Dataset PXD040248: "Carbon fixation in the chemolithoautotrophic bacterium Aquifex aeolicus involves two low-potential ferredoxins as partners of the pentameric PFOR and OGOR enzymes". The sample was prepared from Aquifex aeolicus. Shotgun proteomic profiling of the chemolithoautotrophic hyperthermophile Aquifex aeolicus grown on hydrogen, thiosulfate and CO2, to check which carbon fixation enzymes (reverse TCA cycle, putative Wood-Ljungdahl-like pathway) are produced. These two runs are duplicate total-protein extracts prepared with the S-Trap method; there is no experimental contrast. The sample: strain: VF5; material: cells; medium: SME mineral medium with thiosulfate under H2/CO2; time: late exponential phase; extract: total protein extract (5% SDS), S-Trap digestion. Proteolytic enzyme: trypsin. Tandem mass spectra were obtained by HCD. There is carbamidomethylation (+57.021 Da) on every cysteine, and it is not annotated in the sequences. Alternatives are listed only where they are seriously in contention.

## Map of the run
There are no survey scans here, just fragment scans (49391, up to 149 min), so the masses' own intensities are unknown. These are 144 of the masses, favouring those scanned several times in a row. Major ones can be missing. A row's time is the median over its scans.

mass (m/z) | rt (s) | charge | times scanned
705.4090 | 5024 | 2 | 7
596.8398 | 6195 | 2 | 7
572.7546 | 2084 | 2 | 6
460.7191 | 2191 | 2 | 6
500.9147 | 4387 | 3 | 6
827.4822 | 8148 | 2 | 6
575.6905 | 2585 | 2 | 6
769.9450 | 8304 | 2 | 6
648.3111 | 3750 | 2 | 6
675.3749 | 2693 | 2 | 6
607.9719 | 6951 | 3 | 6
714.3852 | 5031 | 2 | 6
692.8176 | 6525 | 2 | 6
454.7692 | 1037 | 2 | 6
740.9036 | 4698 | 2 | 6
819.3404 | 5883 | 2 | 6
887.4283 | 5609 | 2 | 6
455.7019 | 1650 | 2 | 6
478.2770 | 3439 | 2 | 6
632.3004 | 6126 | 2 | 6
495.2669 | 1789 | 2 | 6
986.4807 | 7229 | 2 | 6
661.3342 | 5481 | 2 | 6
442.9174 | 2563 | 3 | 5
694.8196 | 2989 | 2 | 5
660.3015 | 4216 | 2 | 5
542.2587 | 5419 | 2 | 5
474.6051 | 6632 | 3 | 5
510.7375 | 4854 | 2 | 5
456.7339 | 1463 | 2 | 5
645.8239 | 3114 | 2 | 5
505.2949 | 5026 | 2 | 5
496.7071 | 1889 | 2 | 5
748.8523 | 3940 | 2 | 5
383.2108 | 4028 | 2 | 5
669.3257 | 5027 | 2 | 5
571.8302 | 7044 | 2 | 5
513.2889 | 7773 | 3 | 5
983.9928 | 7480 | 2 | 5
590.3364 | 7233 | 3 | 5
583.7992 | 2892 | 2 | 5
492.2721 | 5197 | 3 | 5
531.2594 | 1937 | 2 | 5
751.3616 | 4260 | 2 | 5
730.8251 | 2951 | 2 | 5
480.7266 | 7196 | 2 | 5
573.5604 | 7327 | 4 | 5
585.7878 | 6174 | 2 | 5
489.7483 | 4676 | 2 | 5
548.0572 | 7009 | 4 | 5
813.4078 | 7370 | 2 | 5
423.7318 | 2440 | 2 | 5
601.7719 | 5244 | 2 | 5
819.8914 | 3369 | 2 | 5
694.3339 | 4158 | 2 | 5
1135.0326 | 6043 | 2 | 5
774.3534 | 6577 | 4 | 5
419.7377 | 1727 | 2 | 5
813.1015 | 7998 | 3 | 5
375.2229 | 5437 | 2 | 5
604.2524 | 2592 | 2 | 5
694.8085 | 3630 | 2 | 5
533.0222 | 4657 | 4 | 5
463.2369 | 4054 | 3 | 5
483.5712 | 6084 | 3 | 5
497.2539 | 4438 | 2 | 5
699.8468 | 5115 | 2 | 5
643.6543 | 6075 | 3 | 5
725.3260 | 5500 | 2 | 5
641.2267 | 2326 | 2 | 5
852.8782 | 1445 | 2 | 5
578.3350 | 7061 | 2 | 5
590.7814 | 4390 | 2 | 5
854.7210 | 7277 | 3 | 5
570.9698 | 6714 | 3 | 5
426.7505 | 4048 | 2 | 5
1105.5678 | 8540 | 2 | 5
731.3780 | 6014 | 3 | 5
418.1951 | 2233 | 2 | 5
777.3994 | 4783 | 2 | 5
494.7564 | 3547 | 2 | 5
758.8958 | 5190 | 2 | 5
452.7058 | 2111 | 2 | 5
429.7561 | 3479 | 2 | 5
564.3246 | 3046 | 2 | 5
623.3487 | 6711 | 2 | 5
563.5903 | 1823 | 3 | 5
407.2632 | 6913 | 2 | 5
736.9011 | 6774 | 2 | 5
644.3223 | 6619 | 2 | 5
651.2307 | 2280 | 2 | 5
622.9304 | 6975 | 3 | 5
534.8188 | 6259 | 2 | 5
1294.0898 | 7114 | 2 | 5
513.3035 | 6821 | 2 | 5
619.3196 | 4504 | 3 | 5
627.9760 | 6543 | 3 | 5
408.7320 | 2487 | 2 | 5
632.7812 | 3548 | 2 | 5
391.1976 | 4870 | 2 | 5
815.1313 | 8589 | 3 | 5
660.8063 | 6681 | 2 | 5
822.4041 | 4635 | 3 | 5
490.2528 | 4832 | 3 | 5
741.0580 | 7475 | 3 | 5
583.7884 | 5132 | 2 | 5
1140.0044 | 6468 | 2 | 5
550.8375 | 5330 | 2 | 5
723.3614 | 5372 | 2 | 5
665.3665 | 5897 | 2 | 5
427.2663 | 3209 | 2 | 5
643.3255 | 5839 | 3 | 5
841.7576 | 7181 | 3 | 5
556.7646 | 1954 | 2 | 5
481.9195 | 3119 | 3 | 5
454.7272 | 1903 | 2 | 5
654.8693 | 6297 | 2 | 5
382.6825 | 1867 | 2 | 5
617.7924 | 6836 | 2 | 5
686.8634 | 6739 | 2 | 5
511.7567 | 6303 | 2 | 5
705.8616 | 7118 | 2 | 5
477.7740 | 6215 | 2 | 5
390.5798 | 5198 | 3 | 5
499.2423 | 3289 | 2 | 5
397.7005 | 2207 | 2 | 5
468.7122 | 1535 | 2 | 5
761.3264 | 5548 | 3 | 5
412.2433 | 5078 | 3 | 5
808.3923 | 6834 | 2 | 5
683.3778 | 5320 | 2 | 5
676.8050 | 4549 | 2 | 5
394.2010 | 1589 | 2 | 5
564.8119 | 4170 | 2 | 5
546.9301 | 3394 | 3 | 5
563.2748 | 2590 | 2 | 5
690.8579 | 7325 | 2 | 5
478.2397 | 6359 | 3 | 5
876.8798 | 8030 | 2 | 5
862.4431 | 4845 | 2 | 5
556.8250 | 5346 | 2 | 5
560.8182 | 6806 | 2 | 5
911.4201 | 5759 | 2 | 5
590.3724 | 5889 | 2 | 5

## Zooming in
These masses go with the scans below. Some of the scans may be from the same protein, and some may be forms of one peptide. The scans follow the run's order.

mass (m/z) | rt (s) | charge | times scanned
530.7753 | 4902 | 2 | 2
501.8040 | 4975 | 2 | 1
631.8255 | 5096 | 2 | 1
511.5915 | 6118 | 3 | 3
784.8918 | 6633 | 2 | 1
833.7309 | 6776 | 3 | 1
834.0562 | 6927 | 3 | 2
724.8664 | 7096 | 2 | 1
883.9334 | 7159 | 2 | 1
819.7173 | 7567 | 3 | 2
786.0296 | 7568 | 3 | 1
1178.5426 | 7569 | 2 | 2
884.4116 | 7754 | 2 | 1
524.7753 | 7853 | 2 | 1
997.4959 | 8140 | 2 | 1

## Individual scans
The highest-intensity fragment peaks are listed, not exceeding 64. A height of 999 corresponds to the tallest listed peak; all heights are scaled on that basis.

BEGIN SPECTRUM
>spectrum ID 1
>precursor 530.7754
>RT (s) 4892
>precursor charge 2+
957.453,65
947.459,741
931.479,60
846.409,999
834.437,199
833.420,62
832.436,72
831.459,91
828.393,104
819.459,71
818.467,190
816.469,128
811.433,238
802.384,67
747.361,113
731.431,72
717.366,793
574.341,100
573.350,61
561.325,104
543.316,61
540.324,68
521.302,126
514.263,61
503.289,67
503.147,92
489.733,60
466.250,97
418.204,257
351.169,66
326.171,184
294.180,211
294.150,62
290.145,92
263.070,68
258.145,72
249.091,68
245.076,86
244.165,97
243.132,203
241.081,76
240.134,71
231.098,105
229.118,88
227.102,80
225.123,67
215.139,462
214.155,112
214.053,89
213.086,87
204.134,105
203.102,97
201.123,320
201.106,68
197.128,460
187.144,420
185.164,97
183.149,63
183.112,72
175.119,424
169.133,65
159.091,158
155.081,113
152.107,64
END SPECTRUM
Suggested sequence: ITEWLQDR
ID confidence: 99%
Protein: Leucine--tRNA ligase subunit alpha (leuS, O66680)
Matched peaks: y_1 = 175.119; y_2 = 290.145; y_3 = 418.204; y_5 = 717.366; y_6 = 846.409; y_7 = 947.459; b_2 = 215.139; y_4-NH3 = 514.263; y_6-H2O = 828.393; b_2-H2O = 197.128; b_3-H2O = 326.171; a_2 = 187.144; TE-CO internal = 203.102; TE-H2O internal = 213.086; TE internal = 231.098; imm(W) = 159.091

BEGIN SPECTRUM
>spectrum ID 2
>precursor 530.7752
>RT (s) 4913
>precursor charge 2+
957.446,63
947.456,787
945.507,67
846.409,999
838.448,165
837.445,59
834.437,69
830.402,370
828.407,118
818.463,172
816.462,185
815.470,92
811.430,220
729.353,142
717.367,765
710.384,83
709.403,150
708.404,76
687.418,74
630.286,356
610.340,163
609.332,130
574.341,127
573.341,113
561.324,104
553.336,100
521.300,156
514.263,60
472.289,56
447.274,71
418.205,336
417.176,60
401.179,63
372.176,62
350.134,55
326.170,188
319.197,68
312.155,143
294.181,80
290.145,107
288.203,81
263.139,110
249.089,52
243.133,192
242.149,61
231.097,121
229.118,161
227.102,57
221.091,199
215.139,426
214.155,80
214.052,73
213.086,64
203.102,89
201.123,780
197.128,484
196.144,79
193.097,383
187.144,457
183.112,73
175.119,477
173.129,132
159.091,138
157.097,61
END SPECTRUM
The same precursor as scan 1 and at about the same time. The peaks in common include scan 1's b_2, y_1, y_2, y_3, y_5, y_6 and y_7.
Suggested sequence: ITEWLQDR
ID confidence: 99%
Protein: Leucine--tRNA ligase subunit alpha (leuS, O66680)
Matched peaks: y_1 = 175.119; y_2 = 290.145; y_3 = 418.205; y_5 = 717.367; y_6 = 846.409; y_7 = 947.456; b_2 = 215.139; y_3-NH3 = 401.179; y_4-NH3 = 514.263; b_2-H2O = 197.128; b_3-H2O = 326.170; a_2 = 187.144; TE-CO internal = 203.102; TE-H2O internal = 213.086; LQ-CO internal = 214.155; TE internal = 231.097; LQ internal = 242.149; TEW internal = 417.176; imm(W) = 159.091

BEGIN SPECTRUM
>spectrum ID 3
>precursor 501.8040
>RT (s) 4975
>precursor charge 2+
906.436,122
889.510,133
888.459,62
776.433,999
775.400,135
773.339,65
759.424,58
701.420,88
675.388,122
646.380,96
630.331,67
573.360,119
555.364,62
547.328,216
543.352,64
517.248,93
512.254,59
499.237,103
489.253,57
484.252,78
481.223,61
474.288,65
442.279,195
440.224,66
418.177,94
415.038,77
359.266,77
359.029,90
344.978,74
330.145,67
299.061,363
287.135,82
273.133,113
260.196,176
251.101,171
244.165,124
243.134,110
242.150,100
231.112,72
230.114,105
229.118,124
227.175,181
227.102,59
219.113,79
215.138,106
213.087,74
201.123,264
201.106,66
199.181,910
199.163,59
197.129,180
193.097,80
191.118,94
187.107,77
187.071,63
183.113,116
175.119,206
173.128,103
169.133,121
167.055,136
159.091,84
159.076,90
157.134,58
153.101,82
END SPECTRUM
Suggested sequence: LITQGMVLK
ID confidence: 99%
Protein: Leucine--tRNA ligase subunit alpha (leuS, O66680)
Matched peaks: y_2 = 260.196; y_3 = 359.266; y_5 = 547.328; y_6 = 675.388; y_7 = 776.433; y_8 = 889.510; b_2 = 227.175; a_2 = 199.181; TQG internal = 287.135; TQGM internal = 418.177

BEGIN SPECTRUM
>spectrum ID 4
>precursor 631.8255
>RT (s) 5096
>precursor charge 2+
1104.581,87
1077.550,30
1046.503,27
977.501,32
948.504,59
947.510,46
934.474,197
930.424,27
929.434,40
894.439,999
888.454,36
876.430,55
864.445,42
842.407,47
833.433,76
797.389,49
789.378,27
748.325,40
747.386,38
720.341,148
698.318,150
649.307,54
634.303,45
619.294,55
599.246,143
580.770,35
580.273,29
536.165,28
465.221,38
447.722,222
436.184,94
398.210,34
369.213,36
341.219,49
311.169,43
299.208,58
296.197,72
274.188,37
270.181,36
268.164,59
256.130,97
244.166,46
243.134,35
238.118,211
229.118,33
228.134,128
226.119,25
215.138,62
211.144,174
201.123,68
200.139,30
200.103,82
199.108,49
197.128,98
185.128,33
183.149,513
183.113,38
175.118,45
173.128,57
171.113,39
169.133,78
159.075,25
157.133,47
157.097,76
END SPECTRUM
Suggested sequence: GTPIPVVYCEK
ID confidence: 99%
Protein: Leucine--tRNA ligase subunit alpha (leuS, O66680)
Matched peaks: y_3 = 436.184; y_4 = 599.246; y_5 = 698.318; y_6 = 797.389; y_7 = 894.439; y_7++ = 447.722; y_9 = 1104.581; b_2 = 159.075; b_3 = 256.130; b_4 = 369.213; y_7-H2O = 876.430; b_3-H2O = 238.118; a_3 = 228.134; a_4 = 341.219; PV-CO internal = 169.133; TP-CO internal = 171.113; PI-CO internal = 183.149; PV internal = 197.128; TP internal = 199.108; PI internal = 211.144; PVV internal = 296.197; PVVYC internal = 619.294

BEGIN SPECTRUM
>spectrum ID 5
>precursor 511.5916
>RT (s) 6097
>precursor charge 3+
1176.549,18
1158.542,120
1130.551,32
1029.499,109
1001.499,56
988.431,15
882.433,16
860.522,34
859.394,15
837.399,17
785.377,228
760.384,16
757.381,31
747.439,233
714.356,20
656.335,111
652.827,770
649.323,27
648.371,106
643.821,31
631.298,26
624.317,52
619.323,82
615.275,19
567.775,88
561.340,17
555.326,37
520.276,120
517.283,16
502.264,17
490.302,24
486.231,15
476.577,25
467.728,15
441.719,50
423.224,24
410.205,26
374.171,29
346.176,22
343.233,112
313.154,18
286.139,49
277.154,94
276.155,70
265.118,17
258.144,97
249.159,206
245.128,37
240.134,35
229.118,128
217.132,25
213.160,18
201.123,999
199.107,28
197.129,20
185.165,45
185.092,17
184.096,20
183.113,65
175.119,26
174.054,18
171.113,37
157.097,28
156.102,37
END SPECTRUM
Suggested sequence: DLGLVRDDEPFEK
ID confidence: 99%
Protein: Leucine--tRNA ligase subunit alpha (leuS, O66680)
Matched peaks: y_2 = 276.155; y_3 = 423.224; y_4 = 520.276; y_5 = 649.323; y_9++ = 567.775; y_10++ = 624.317; y_11++ = 652.827; b_2 = 229.118; b_3 = 286.139; y_4-H2O = 502.264; y_11-H2O++ = 643.821; a_2 = 201.123; a_3 = 258.144; LG internal = 171.113; LV-CO internal = 185.165; LV internal = 213.160; PF-CO internal = 217.132; PF internal = 245.128; EPF internal = 374.171; VRDD internal = 486.231
Another precursor seems to contribute: YLVSAFPVK, charge 2, m/z 512.30; its peaks: b_2 = 277.154; y_3 = 343.233; y_4 = 490.302; y_5 = 561.340; y_6 = 648.371; y_7 = 747.439; y_8 = 860.522

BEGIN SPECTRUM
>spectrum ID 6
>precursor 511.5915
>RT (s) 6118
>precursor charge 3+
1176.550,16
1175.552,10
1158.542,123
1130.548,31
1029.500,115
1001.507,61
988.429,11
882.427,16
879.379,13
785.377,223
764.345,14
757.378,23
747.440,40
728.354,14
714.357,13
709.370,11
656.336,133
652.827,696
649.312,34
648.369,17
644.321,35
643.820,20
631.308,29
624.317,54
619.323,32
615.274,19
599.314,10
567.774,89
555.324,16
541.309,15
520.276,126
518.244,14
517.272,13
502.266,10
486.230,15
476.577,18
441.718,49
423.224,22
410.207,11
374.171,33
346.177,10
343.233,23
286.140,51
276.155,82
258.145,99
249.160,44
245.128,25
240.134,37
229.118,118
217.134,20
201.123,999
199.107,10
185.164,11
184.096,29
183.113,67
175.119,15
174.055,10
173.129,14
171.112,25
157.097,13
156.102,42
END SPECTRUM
The same precursor as scan 5 and at about the same time. Recurring here: that scan's b_3, y_2, y_3, y_4, y_5, y_9++, y_10++ and y_11++.
Suggested sequence: DLGLVRDDEPFEK
ID confidence: 99%
Protein: Leucine--tRNA ligase subunit alpha (leuS, O66680)
Matched peaks: y_2 = 276.155; y_3 = 423.224; y_4 = 520.276; y_5 = 649.312; y_6 = 764.345; y_7 = 879.379; y_8++ = 518.244; y_9++ = 567.774; y_10++ = 624.317; y_11++ = 652.827; y_12++ = 709.370; b_2 = 229.118; b_3 = 286.140; y_4-H2O = 502.266; y_5-H2O = 631.308; y_11-H2O++ = 643.820; a_2 = 201.123; a_3 = 258.145; LG internal = 171.112; PF-CO internal = 217.134; PF internal = 245.128; EPF internal = 374.171; VRDD internal = 486.230

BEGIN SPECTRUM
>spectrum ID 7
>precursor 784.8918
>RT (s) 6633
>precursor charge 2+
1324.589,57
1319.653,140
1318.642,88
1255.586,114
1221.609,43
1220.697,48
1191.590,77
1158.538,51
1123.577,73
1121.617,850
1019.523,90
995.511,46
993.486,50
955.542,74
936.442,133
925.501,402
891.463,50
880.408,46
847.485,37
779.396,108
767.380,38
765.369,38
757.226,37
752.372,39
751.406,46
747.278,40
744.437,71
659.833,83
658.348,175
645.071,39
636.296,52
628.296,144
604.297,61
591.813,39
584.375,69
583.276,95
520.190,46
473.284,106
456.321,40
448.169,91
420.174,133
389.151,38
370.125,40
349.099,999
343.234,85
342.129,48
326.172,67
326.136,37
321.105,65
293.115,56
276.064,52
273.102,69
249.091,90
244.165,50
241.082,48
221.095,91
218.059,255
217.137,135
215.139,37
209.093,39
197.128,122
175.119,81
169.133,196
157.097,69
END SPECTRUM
Suggested sequence: CGMVPVPEDQLPVK
ID confidence: 99%
Protein: Leucine--tRNA ligase subunit alpha (leuS, O66680)
Matched peaks: y_3 = 343.234; y_4 = 456.321; y_5 = 584.375; y_8 = 925.501; y_10 = 1121.617; y_11 = 1220.697; b_2 = 218.059; b_3 = 349.099; b_4 = 448.169; a_3 = 321.105; a_4 = 420.174; VP-CO internal = 169.133; VP internal = 197.128; VPE internal = 326.172; PED internal = 342.129; PEDQL internal = 583.276

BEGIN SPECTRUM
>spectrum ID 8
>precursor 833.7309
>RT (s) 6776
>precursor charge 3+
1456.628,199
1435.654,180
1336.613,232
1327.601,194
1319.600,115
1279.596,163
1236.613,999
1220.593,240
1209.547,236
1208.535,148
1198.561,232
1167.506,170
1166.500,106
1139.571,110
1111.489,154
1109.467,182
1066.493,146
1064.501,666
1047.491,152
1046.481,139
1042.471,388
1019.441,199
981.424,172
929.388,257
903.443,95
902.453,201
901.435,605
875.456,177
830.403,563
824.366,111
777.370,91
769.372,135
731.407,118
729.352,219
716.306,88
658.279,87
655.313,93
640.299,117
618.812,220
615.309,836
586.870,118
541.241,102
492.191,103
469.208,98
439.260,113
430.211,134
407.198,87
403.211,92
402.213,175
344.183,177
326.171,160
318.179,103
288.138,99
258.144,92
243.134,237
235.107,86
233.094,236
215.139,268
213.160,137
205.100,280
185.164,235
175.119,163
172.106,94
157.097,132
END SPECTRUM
Suggested sequence: TMEEDKEGVFLGVYATNPANGEK
ID confidence: 90%
Protein: Leucine--tRNA ligase subunit alpha (leuS, O66680)
Matched peaks: y_6 = 615.309; y_7 = 729.352; y_8 = 830.403; y_9 = 901.435; y_10 = 1064.501; y_12 = 1220.593; b_2 = 233.094; b_9 = 1019.441; b_10 = 1166.500; b_11 = 1279.596; b_11++ = 640.299; b_12 = 1336.613; b_13 = 1435.654; y_2-H2O = 258.144; y_8-NH3++ = 407.198; y_10-H2O = 1046.481; y_10-NH3 = 1047.491; b_6-H2O = 716.306; b_12-NH3 = 1319.600; a_2 = 205.100; GV internal = 157.097; YA internal = 235.107; FLG internal = 318.179

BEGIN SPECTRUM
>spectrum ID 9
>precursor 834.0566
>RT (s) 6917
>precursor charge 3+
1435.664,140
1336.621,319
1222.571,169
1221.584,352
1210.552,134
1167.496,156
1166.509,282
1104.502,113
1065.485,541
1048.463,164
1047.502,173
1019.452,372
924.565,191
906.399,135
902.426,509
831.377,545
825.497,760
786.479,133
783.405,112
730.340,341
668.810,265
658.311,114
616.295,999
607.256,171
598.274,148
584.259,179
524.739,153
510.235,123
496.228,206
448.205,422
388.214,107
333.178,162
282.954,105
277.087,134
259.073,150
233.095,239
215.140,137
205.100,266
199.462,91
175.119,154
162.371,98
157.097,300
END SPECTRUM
Relative to scan 8, the neutral mass is about 0.98 Da heavier. The peaks in common include that scan's b_2, b_9, b_10, b_12 and b_13. Moved by the same mass: scan 8's y_6 to 616.295, y_7 to 730.340, y_8 to 831.377, y_9 to 902.426, y_10 to 1065.485.
Suggested sequence: TMEEDKEGVFLGVYATNPAN(+0.98)GEK
ID confidence: 98%
Protein: Leucine--tRNA ligase subunit alpha (leuS, O66680)
Matched peaks: y_3 = 333.178; y_4 = 448.205; y_6 = 616.295; y_7 = 730.340; y_8 = 831.377; y_9 = 902.426; y_10 = 1065.485; y_12 = 1221.584; b_2 = 233.095; b_9 = 1019.452; b_10 = 1166.509; b_12 = 1336.621; b_12++ = 668.810; b_13 = 1435.664; y_10-NH3 = 1048.463; y_10-NH3++ = 524.739; b_21-NH3++ = 1104.502; a_2 = 205.100; GV internal = 157.097

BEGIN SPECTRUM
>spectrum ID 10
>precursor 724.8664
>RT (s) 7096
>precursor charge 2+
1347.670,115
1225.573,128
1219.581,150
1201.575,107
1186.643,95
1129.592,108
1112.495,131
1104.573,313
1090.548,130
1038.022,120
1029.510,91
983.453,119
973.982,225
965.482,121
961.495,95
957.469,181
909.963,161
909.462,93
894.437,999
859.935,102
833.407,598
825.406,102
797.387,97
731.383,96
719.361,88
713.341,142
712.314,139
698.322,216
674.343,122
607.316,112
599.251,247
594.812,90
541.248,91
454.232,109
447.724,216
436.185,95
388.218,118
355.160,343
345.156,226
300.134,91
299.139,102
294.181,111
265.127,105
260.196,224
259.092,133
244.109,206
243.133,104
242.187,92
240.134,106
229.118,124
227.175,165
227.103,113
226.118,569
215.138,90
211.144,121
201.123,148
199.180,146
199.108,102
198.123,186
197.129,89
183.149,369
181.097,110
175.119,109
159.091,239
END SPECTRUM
Compared with scan 4, the neutral mass is about 186.08 Da heavier. Recurring here: that scan's y_3, y_4, y_5, y_6, y_7, y_7++ and y_9. Shifted by that mass: that scan's b_2 to 345.156 (b_3 here).
Suggested sequence: WGTPIPVVYCEK
ID confidence: 99%
Protein: Leucine--tRNA ligase subunit alpha (leuS, O66680)
Matched peaks: y_3 = 436.185; y_4 = 599.251; y_5 = 698.322; y_6 = 797.387; y_7 = 894.437; y_7++ = 447.724; y_9 = 1104.573; b_2 = 244.109; b_3 = 345.156; y_10-NH3++ = 594.812; imm(W) = 159.091

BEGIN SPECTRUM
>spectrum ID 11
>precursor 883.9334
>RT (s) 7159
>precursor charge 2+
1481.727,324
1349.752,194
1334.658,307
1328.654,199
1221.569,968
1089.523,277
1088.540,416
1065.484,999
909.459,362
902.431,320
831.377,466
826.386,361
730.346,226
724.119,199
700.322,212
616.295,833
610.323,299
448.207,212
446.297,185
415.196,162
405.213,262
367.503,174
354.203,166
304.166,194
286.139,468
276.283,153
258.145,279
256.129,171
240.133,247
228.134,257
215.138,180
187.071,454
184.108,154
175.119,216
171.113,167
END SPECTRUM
Compared with scan 9, the neutral mass is about 733.30 Da lighter. Shared peaks include that scan's y_4, y_6, y_7, y_8, y_9, y_10 and y_12.
Suggested sequence: EGVFLGVYATNPAN(+0.98)GEK
ID confidence: 90%
Protein: Leucine--tRNA ligase subunit alpha (leuS, O66680)
Matched peaks: y_4 = 448.207; y_6 = 616.295; y_7 = 730.346; y_8 = 831.377; y_9 = 902.431; y_10 = 1065.484; y_12 = 1221.569; y_13 = 1334.658; y_14 = 1481.727; b_2 = 187.071; b_3 = 286.139; b_4-H2O = 415.196; a_3 = 258.145; LG internal = 171.113; GVF internal = 304.166

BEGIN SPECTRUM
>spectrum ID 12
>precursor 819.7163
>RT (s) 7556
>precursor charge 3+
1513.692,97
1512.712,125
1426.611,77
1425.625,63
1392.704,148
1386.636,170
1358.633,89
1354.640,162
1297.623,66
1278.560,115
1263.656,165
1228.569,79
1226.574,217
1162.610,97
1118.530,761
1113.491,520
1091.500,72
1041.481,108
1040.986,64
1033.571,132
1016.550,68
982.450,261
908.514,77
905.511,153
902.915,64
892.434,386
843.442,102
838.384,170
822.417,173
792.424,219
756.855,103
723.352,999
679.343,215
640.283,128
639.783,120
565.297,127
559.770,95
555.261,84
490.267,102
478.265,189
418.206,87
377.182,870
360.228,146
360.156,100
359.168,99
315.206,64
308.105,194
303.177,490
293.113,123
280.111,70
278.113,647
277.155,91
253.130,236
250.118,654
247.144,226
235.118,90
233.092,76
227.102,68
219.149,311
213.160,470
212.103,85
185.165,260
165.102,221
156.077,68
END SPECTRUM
Suggested sequence: NYVLYEYGTGAIMCVPAHDQR
ID confidence: 99%
Protein: Leucine--tRNA ligase subunit alpha (leuS, O66680)
Matched peaks: y_2 = 303.177; y_3 = 418.206; y_4 = 555.261; y_6 = 723.352; y_7 = 822.417; y_8 = 982.450; y_9 = 1113.491; y_10 = 1226.574; y_11 = 1297.623; y_12 = 1354.640; y_14 = 1512.712; y_14++ = 756.855; y_15++ = 838.384; y_16++ = 902.915; y_18++ = 1040.986; b_2 = 278.113; b_3 = 377.182; b_4 = 490.267; b_3-H2O = 359.168; b_3-NH3 = 360.156; a_2 = 250.118; VL-CO internal = 185.165; VL internal = 213.160; LY internal = 277.155; YE internal = 293.113; y_18++ isotope = 1041.481

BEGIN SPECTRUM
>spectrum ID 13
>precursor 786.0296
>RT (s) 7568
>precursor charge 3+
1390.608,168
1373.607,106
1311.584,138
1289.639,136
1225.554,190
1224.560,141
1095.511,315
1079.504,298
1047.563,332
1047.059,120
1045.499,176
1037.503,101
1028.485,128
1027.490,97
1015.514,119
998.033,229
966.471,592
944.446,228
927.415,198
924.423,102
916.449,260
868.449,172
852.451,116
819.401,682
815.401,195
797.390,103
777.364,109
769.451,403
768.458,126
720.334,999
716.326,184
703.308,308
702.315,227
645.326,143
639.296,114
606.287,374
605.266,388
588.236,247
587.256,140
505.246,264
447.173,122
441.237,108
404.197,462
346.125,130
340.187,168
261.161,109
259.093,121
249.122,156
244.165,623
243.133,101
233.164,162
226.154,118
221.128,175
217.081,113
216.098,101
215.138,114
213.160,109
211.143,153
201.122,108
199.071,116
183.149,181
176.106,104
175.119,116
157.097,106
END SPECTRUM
Suggested sequence: FTGQGNPLETSEEFVNTTCPK
ID confidence: 99%
Protein: Leucine--tRNA ligase subunit alpha (leuS, O66680)
Matched peaks: y_2 = 244.165; y_3 = 404.197; y_4 = 505.246; y_5 = 606.287; y_6 = 720.334; y_7 = 819.401; y_8 = 966.471; y_9 = 1095.511; y_10 = 1224.560; y_11 = 1311.584; b_2 = 249.122; b_6 = 605.266; b_7 = 702.315; b_8 = 815.401; b_9 = 944.446; b_10 = 1045.499; b_13 = 1390.608; y_2-H2O = 226.154; y_6-NH3 = 703.308; y_16-H2O++ = 924.423; b_6-H2O = 587.256; b_6-NH3 = 588.236; b_8-H2O = 797.390; b_9-NH3 = 927.415; b_10-H2O = 1027.490; a_2 = 221.128; a_9 = 916.449; PL-CO internal = 183.149; SE-H2O internal = 199.071; PL internal = 211.143; LE-CO internal = 215.138; NT internal = 216.098; SE internal = 217.081; LE internal = 243.133; EE internal = 259.093; PLE internal = 340.187; SEE internal = 346.125; ETSE internal = 447.173; y_10 isotope = 1225.554

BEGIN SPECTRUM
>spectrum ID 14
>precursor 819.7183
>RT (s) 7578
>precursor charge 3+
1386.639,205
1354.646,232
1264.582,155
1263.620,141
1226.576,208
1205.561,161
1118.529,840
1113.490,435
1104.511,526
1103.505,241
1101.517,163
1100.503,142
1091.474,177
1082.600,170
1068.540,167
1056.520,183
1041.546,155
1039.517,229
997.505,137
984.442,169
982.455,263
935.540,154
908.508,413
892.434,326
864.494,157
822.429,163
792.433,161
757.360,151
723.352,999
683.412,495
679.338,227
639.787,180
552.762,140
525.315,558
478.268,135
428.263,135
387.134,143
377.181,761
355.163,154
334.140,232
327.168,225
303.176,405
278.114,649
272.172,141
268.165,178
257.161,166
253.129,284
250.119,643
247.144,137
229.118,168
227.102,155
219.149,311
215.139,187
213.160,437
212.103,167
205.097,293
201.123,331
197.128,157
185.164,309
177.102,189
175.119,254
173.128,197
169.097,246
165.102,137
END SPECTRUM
Same precursor as scan 12 and at about the same time. Shared peaks include scan 12's b_3, y_2, y_6, y_7, y_8, y_9, y_10 and y_12.
Suggested sequence: NYVLYEYGTGAIMCVPAHDQR
ID confidence: 99%
Protein: Leucine--tRNA ligase subunit alpha (leuS, O66680)
Matched peaks: y_1 = 175.119; y_2 = 303.176; y_6 = 723.352; y_7 = 822.429; y_8 = 982.455; y_9 = 1113.490; y_10 = 1226.576; y_12 = 1354.646; y_17++ = 984.442; b_2 = 278.114; b_3 = 377.181; b_9 = 1103.505; a_2 = 250.119; VPA internal = 268.165

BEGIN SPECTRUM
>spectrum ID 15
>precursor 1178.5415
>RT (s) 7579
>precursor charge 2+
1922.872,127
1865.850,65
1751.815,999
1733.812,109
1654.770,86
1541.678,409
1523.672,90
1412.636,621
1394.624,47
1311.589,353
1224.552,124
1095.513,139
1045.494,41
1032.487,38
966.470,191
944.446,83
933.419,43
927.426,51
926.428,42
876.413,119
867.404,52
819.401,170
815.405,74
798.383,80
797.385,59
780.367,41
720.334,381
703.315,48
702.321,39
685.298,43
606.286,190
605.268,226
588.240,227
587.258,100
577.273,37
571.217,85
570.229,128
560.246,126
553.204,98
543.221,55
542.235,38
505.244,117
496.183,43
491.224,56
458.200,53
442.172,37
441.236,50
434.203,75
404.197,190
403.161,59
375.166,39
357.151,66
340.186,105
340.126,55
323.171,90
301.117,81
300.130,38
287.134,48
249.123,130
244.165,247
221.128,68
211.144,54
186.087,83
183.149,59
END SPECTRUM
Same neutral mass as scan 13, at another charge and at about the same time. Recurring here: that scan's y_4, y_5, y_6, y_7, y_8, y_9, y_10 and y_11.
Suggested sequence: FTGQGNPLETSEEFVNTTCPK
ID confidence: 99%
Protein: Leucine--tRNA ligase subunit alpha (leuS, O66680)
Matched peaks: y_2 = 244.165; y_3 = 404.197; y_4 = 505.244; y_5 = 606.286; y_6 = 720.334; y_7 = 819.401; y_8 = 966.470; y_9 = 1095.513; y_10 = 1224.552; y_11 = 1311.589; y_12 = 1412.636; y_13 = 1541.678; y_14 = 1654.770; y_15 = 1751.815; y_15++ = 876.413; y_16 = 1865.850; y_17 = 1922.872; b_2 = 249.123; b_4 = 434.203; b_5 = 491.224; b_6 = 605.268; b_7 = 702.321; b_8 = 815.405; b_9 = 944.446; b_10 = 1045.494; y_12-H2O = 1394.624; y_13-H2O = 1523.672; y_15-H2O = 1733.812; y_15-H2O++ = 867.404; b_6-H2O = 587.258; b_6-NH3 = 588.240; b_7-NH3 = 685.298; b_8-NH3 = 798.383; b_9-H2O = 926.428; b_9-NH3 = 927.426; a_2 = 221.128; a_6 = 577.273; PL-CO internal = 183.149; GQ internal = 186.087; PL internal = 211.144; TGQ internal = 287.134; QGN internal = 300.130; PLE internal = 340.186; GQGN internal = 357.151; PLET internal = 441.236

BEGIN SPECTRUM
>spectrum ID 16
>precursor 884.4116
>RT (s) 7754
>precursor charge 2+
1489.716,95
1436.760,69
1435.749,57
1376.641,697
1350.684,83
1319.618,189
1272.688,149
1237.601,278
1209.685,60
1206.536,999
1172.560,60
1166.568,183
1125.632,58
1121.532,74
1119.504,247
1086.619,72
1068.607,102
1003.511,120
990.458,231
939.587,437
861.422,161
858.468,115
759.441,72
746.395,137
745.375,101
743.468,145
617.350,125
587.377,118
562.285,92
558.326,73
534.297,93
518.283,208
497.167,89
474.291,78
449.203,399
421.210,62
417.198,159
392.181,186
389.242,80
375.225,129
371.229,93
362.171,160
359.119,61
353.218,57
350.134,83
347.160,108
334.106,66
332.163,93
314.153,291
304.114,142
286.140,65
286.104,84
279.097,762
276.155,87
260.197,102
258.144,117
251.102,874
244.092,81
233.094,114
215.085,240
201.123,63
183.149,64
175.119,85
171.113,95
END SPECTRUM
Suggested sequence: DYLGLSEEDEVEELK
ID confidence: 99%
Protein: Leucine--tRNA ligase subunit alpha (leuS, O66680)
Matched peaks: y_2 = 260.197; y_3 = 389.242; y_4 = 518.283; y_5 = 617.350; y_6 = 746.395; y_7 = 861.422; y_8 = 990.458; y_9 = 1119.504; y_10 = 1206.536; y_11 = 1319.618; y_12 = 1376.641; y_13 = 1489.716; y_13++ = 745.375; b_2 = 279.097; b_3 = 392.181; b_4 = 449.203; b_5 = 562.285; y_3-H2O = 371.229; a_2 = 251.102; a_4 = 421.210; LG internal = 171.113; LS internal = 201.123; GLS internal = 258.144

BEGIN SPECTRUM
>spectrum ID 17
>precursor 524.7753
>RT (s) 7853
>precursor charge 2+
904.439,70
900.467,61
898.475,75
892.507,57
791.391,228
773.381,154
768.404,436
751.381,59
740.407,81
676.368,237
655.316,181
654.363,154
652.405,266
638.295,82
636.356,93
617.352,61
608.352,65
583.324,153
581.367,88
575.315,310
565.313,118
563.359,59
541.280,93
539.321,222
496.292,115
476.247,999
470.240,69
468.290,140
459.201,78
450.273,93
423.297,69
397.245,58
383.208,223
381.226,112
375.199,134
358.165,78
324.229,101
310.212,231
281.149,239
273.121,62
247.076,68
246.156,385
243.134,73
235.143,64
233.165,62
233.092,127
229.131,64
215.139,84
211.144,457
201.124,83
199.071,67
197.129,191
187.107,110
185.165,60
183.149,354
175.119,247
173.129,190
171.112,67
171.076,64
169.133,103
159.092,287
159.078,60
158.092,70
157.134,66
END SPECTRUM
Suggested sequence: IPVWSANYV
ID confidence: 98%
Protein: Leucine--tRNA ligase subunit alpha (leuS, O66680)
Matched peaks: y_2 = 281.149; b_2 = 211.144; b_3 = 310.212; b_4 = 496.292; b_5 = 583.324; b_6 = 654.363; b_7 = 768.404; b_5-H2O = 565.313; b_6-H2O = 636.356; b_7-NH3 = 751.381; a_2 = 183.149; a_7 = 740.407; SAN internal = 273.121; PVW internal = 383.208; WSAN internal = 459.201; PVWS internal = 470.240; PVWSA internal = 541.280; PVWSAN internal = 655.316; imm(W) = 159.092

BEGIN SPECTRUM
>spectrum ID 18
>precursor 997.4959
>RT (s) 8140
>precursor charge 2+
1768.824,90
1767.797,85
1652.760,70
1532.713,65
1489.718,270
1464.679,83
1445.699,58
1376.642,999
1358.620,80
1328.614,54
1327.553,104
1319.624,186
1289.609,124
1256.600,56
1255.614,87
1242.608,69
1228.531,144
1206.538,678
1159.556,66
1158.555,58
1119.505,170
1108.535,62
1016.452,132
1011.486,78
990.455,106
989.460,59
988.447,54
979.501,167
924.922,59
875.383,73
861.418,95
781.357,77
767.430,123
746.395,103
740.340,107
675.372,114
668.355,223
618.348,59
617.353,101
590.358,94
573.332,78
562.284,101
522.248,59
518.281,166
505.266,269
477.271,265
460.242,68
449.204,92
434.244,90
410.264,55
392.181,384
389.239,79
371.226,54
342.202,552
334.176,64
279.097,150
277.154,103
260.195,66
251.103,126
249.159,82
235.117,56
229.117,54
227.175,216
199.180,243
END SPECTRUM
Compared with scan 16, this peptide measures about 226.17 Da heavier. Recurring here: that scan's y_6, y_7, y_8, y_9, y_10, y_11, y_12 and y_13. Shifted by that mass: scan 16's b_2 to 505.266 (b_4 here), b_3 to 618.348 (b_5 here), b_4 to 675.372 (b_6 here).
Suggested sequence: LLDYLGLSEEDEVEELK
ID confidence: 99%
Protein: Leucine--tRNA ligase subunit alpha (leuS, O66680)
Matched peaks: y_2 = 260.195; y_3 = 389.239; y_4 = 518.281; y_5 = 617.353; y_6 = 746.395; y_7 = 861.418; y_8 = 990.455; y_9 = 1119.505; y_10 = 1206.538; y_11 = 1319.624; y_12 = 1376.642; y_13 = 1489.718; y_15 = 1767.797; b_2 = 227.175; b_3 = 342.202; b_4 = 505.266; b_5 = 618.348; b_6 = 675.372; y_3-H2O = 371.226; y_12-H2O = 1358.620; a_2 = 199.180; a_4 = 477.271; a_5 = 590.358; LD internal = 229.117; YL-CO internal = 249.159; DY-CO internal = 251.103; YL internal = 277.154; DY internal = 279.097; YLG internal = 334.176; LDY internal = 392.181; DYLG internal = 449.204

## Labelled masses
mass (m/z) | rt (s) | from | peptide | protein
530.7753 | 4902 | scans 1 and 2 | ITEWLQDR | leuS
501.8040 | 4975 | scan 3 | LITQGMVLK | leuS
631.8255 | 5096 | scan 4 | GTPIPVVYCEK | leuS
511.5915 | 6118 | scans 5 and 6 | DLGLVRDDEPFEK | leuS
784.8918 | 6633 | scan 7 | CGMVPVPEDQLPVK | leuS
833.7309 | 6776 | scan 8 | TMEEDKEGVFLGVYATNPANGEK | leuS
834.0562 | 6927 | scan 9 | TMEEDKEGVFLGVYATNPAN(+0.98)GEK | leuS
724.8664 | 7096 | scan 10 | WGTPIPVVYCEK | leuS
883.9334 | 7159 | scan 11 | EGVFLGVYATNPAN(+0.98)GEK | leuS
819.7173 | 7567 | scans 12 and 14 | NYVLYEYGTGAIMCVPAHDQR | leuS
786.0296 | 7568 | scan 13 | FTGQGNPLETSEEFVNTTCPK | leuS
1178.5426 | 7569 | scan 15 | FTGQGNPLETSEEFVNTTCPK | leuS
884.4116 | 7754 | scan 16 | DYLGLSEEDEVEELK | leuS
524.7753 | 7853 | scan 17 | IPVWSANYV | leuS
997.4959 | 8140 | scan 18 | LLDYLGLSEEDEVEELK | leuS

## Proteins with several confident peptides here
- Scans 1, 2, 3, 4, 5, 6, 7, 8, 9, 10, 11, 12, 13, 14, 15, 16, 17 and 18: 13 peptides of Leucine--tRNA ligase subunit alpha (leuS, O66680). These scans cover residues 323-372, 425-432, 454-479, 486-506, 578-599 and 607-623 of its 634 residues.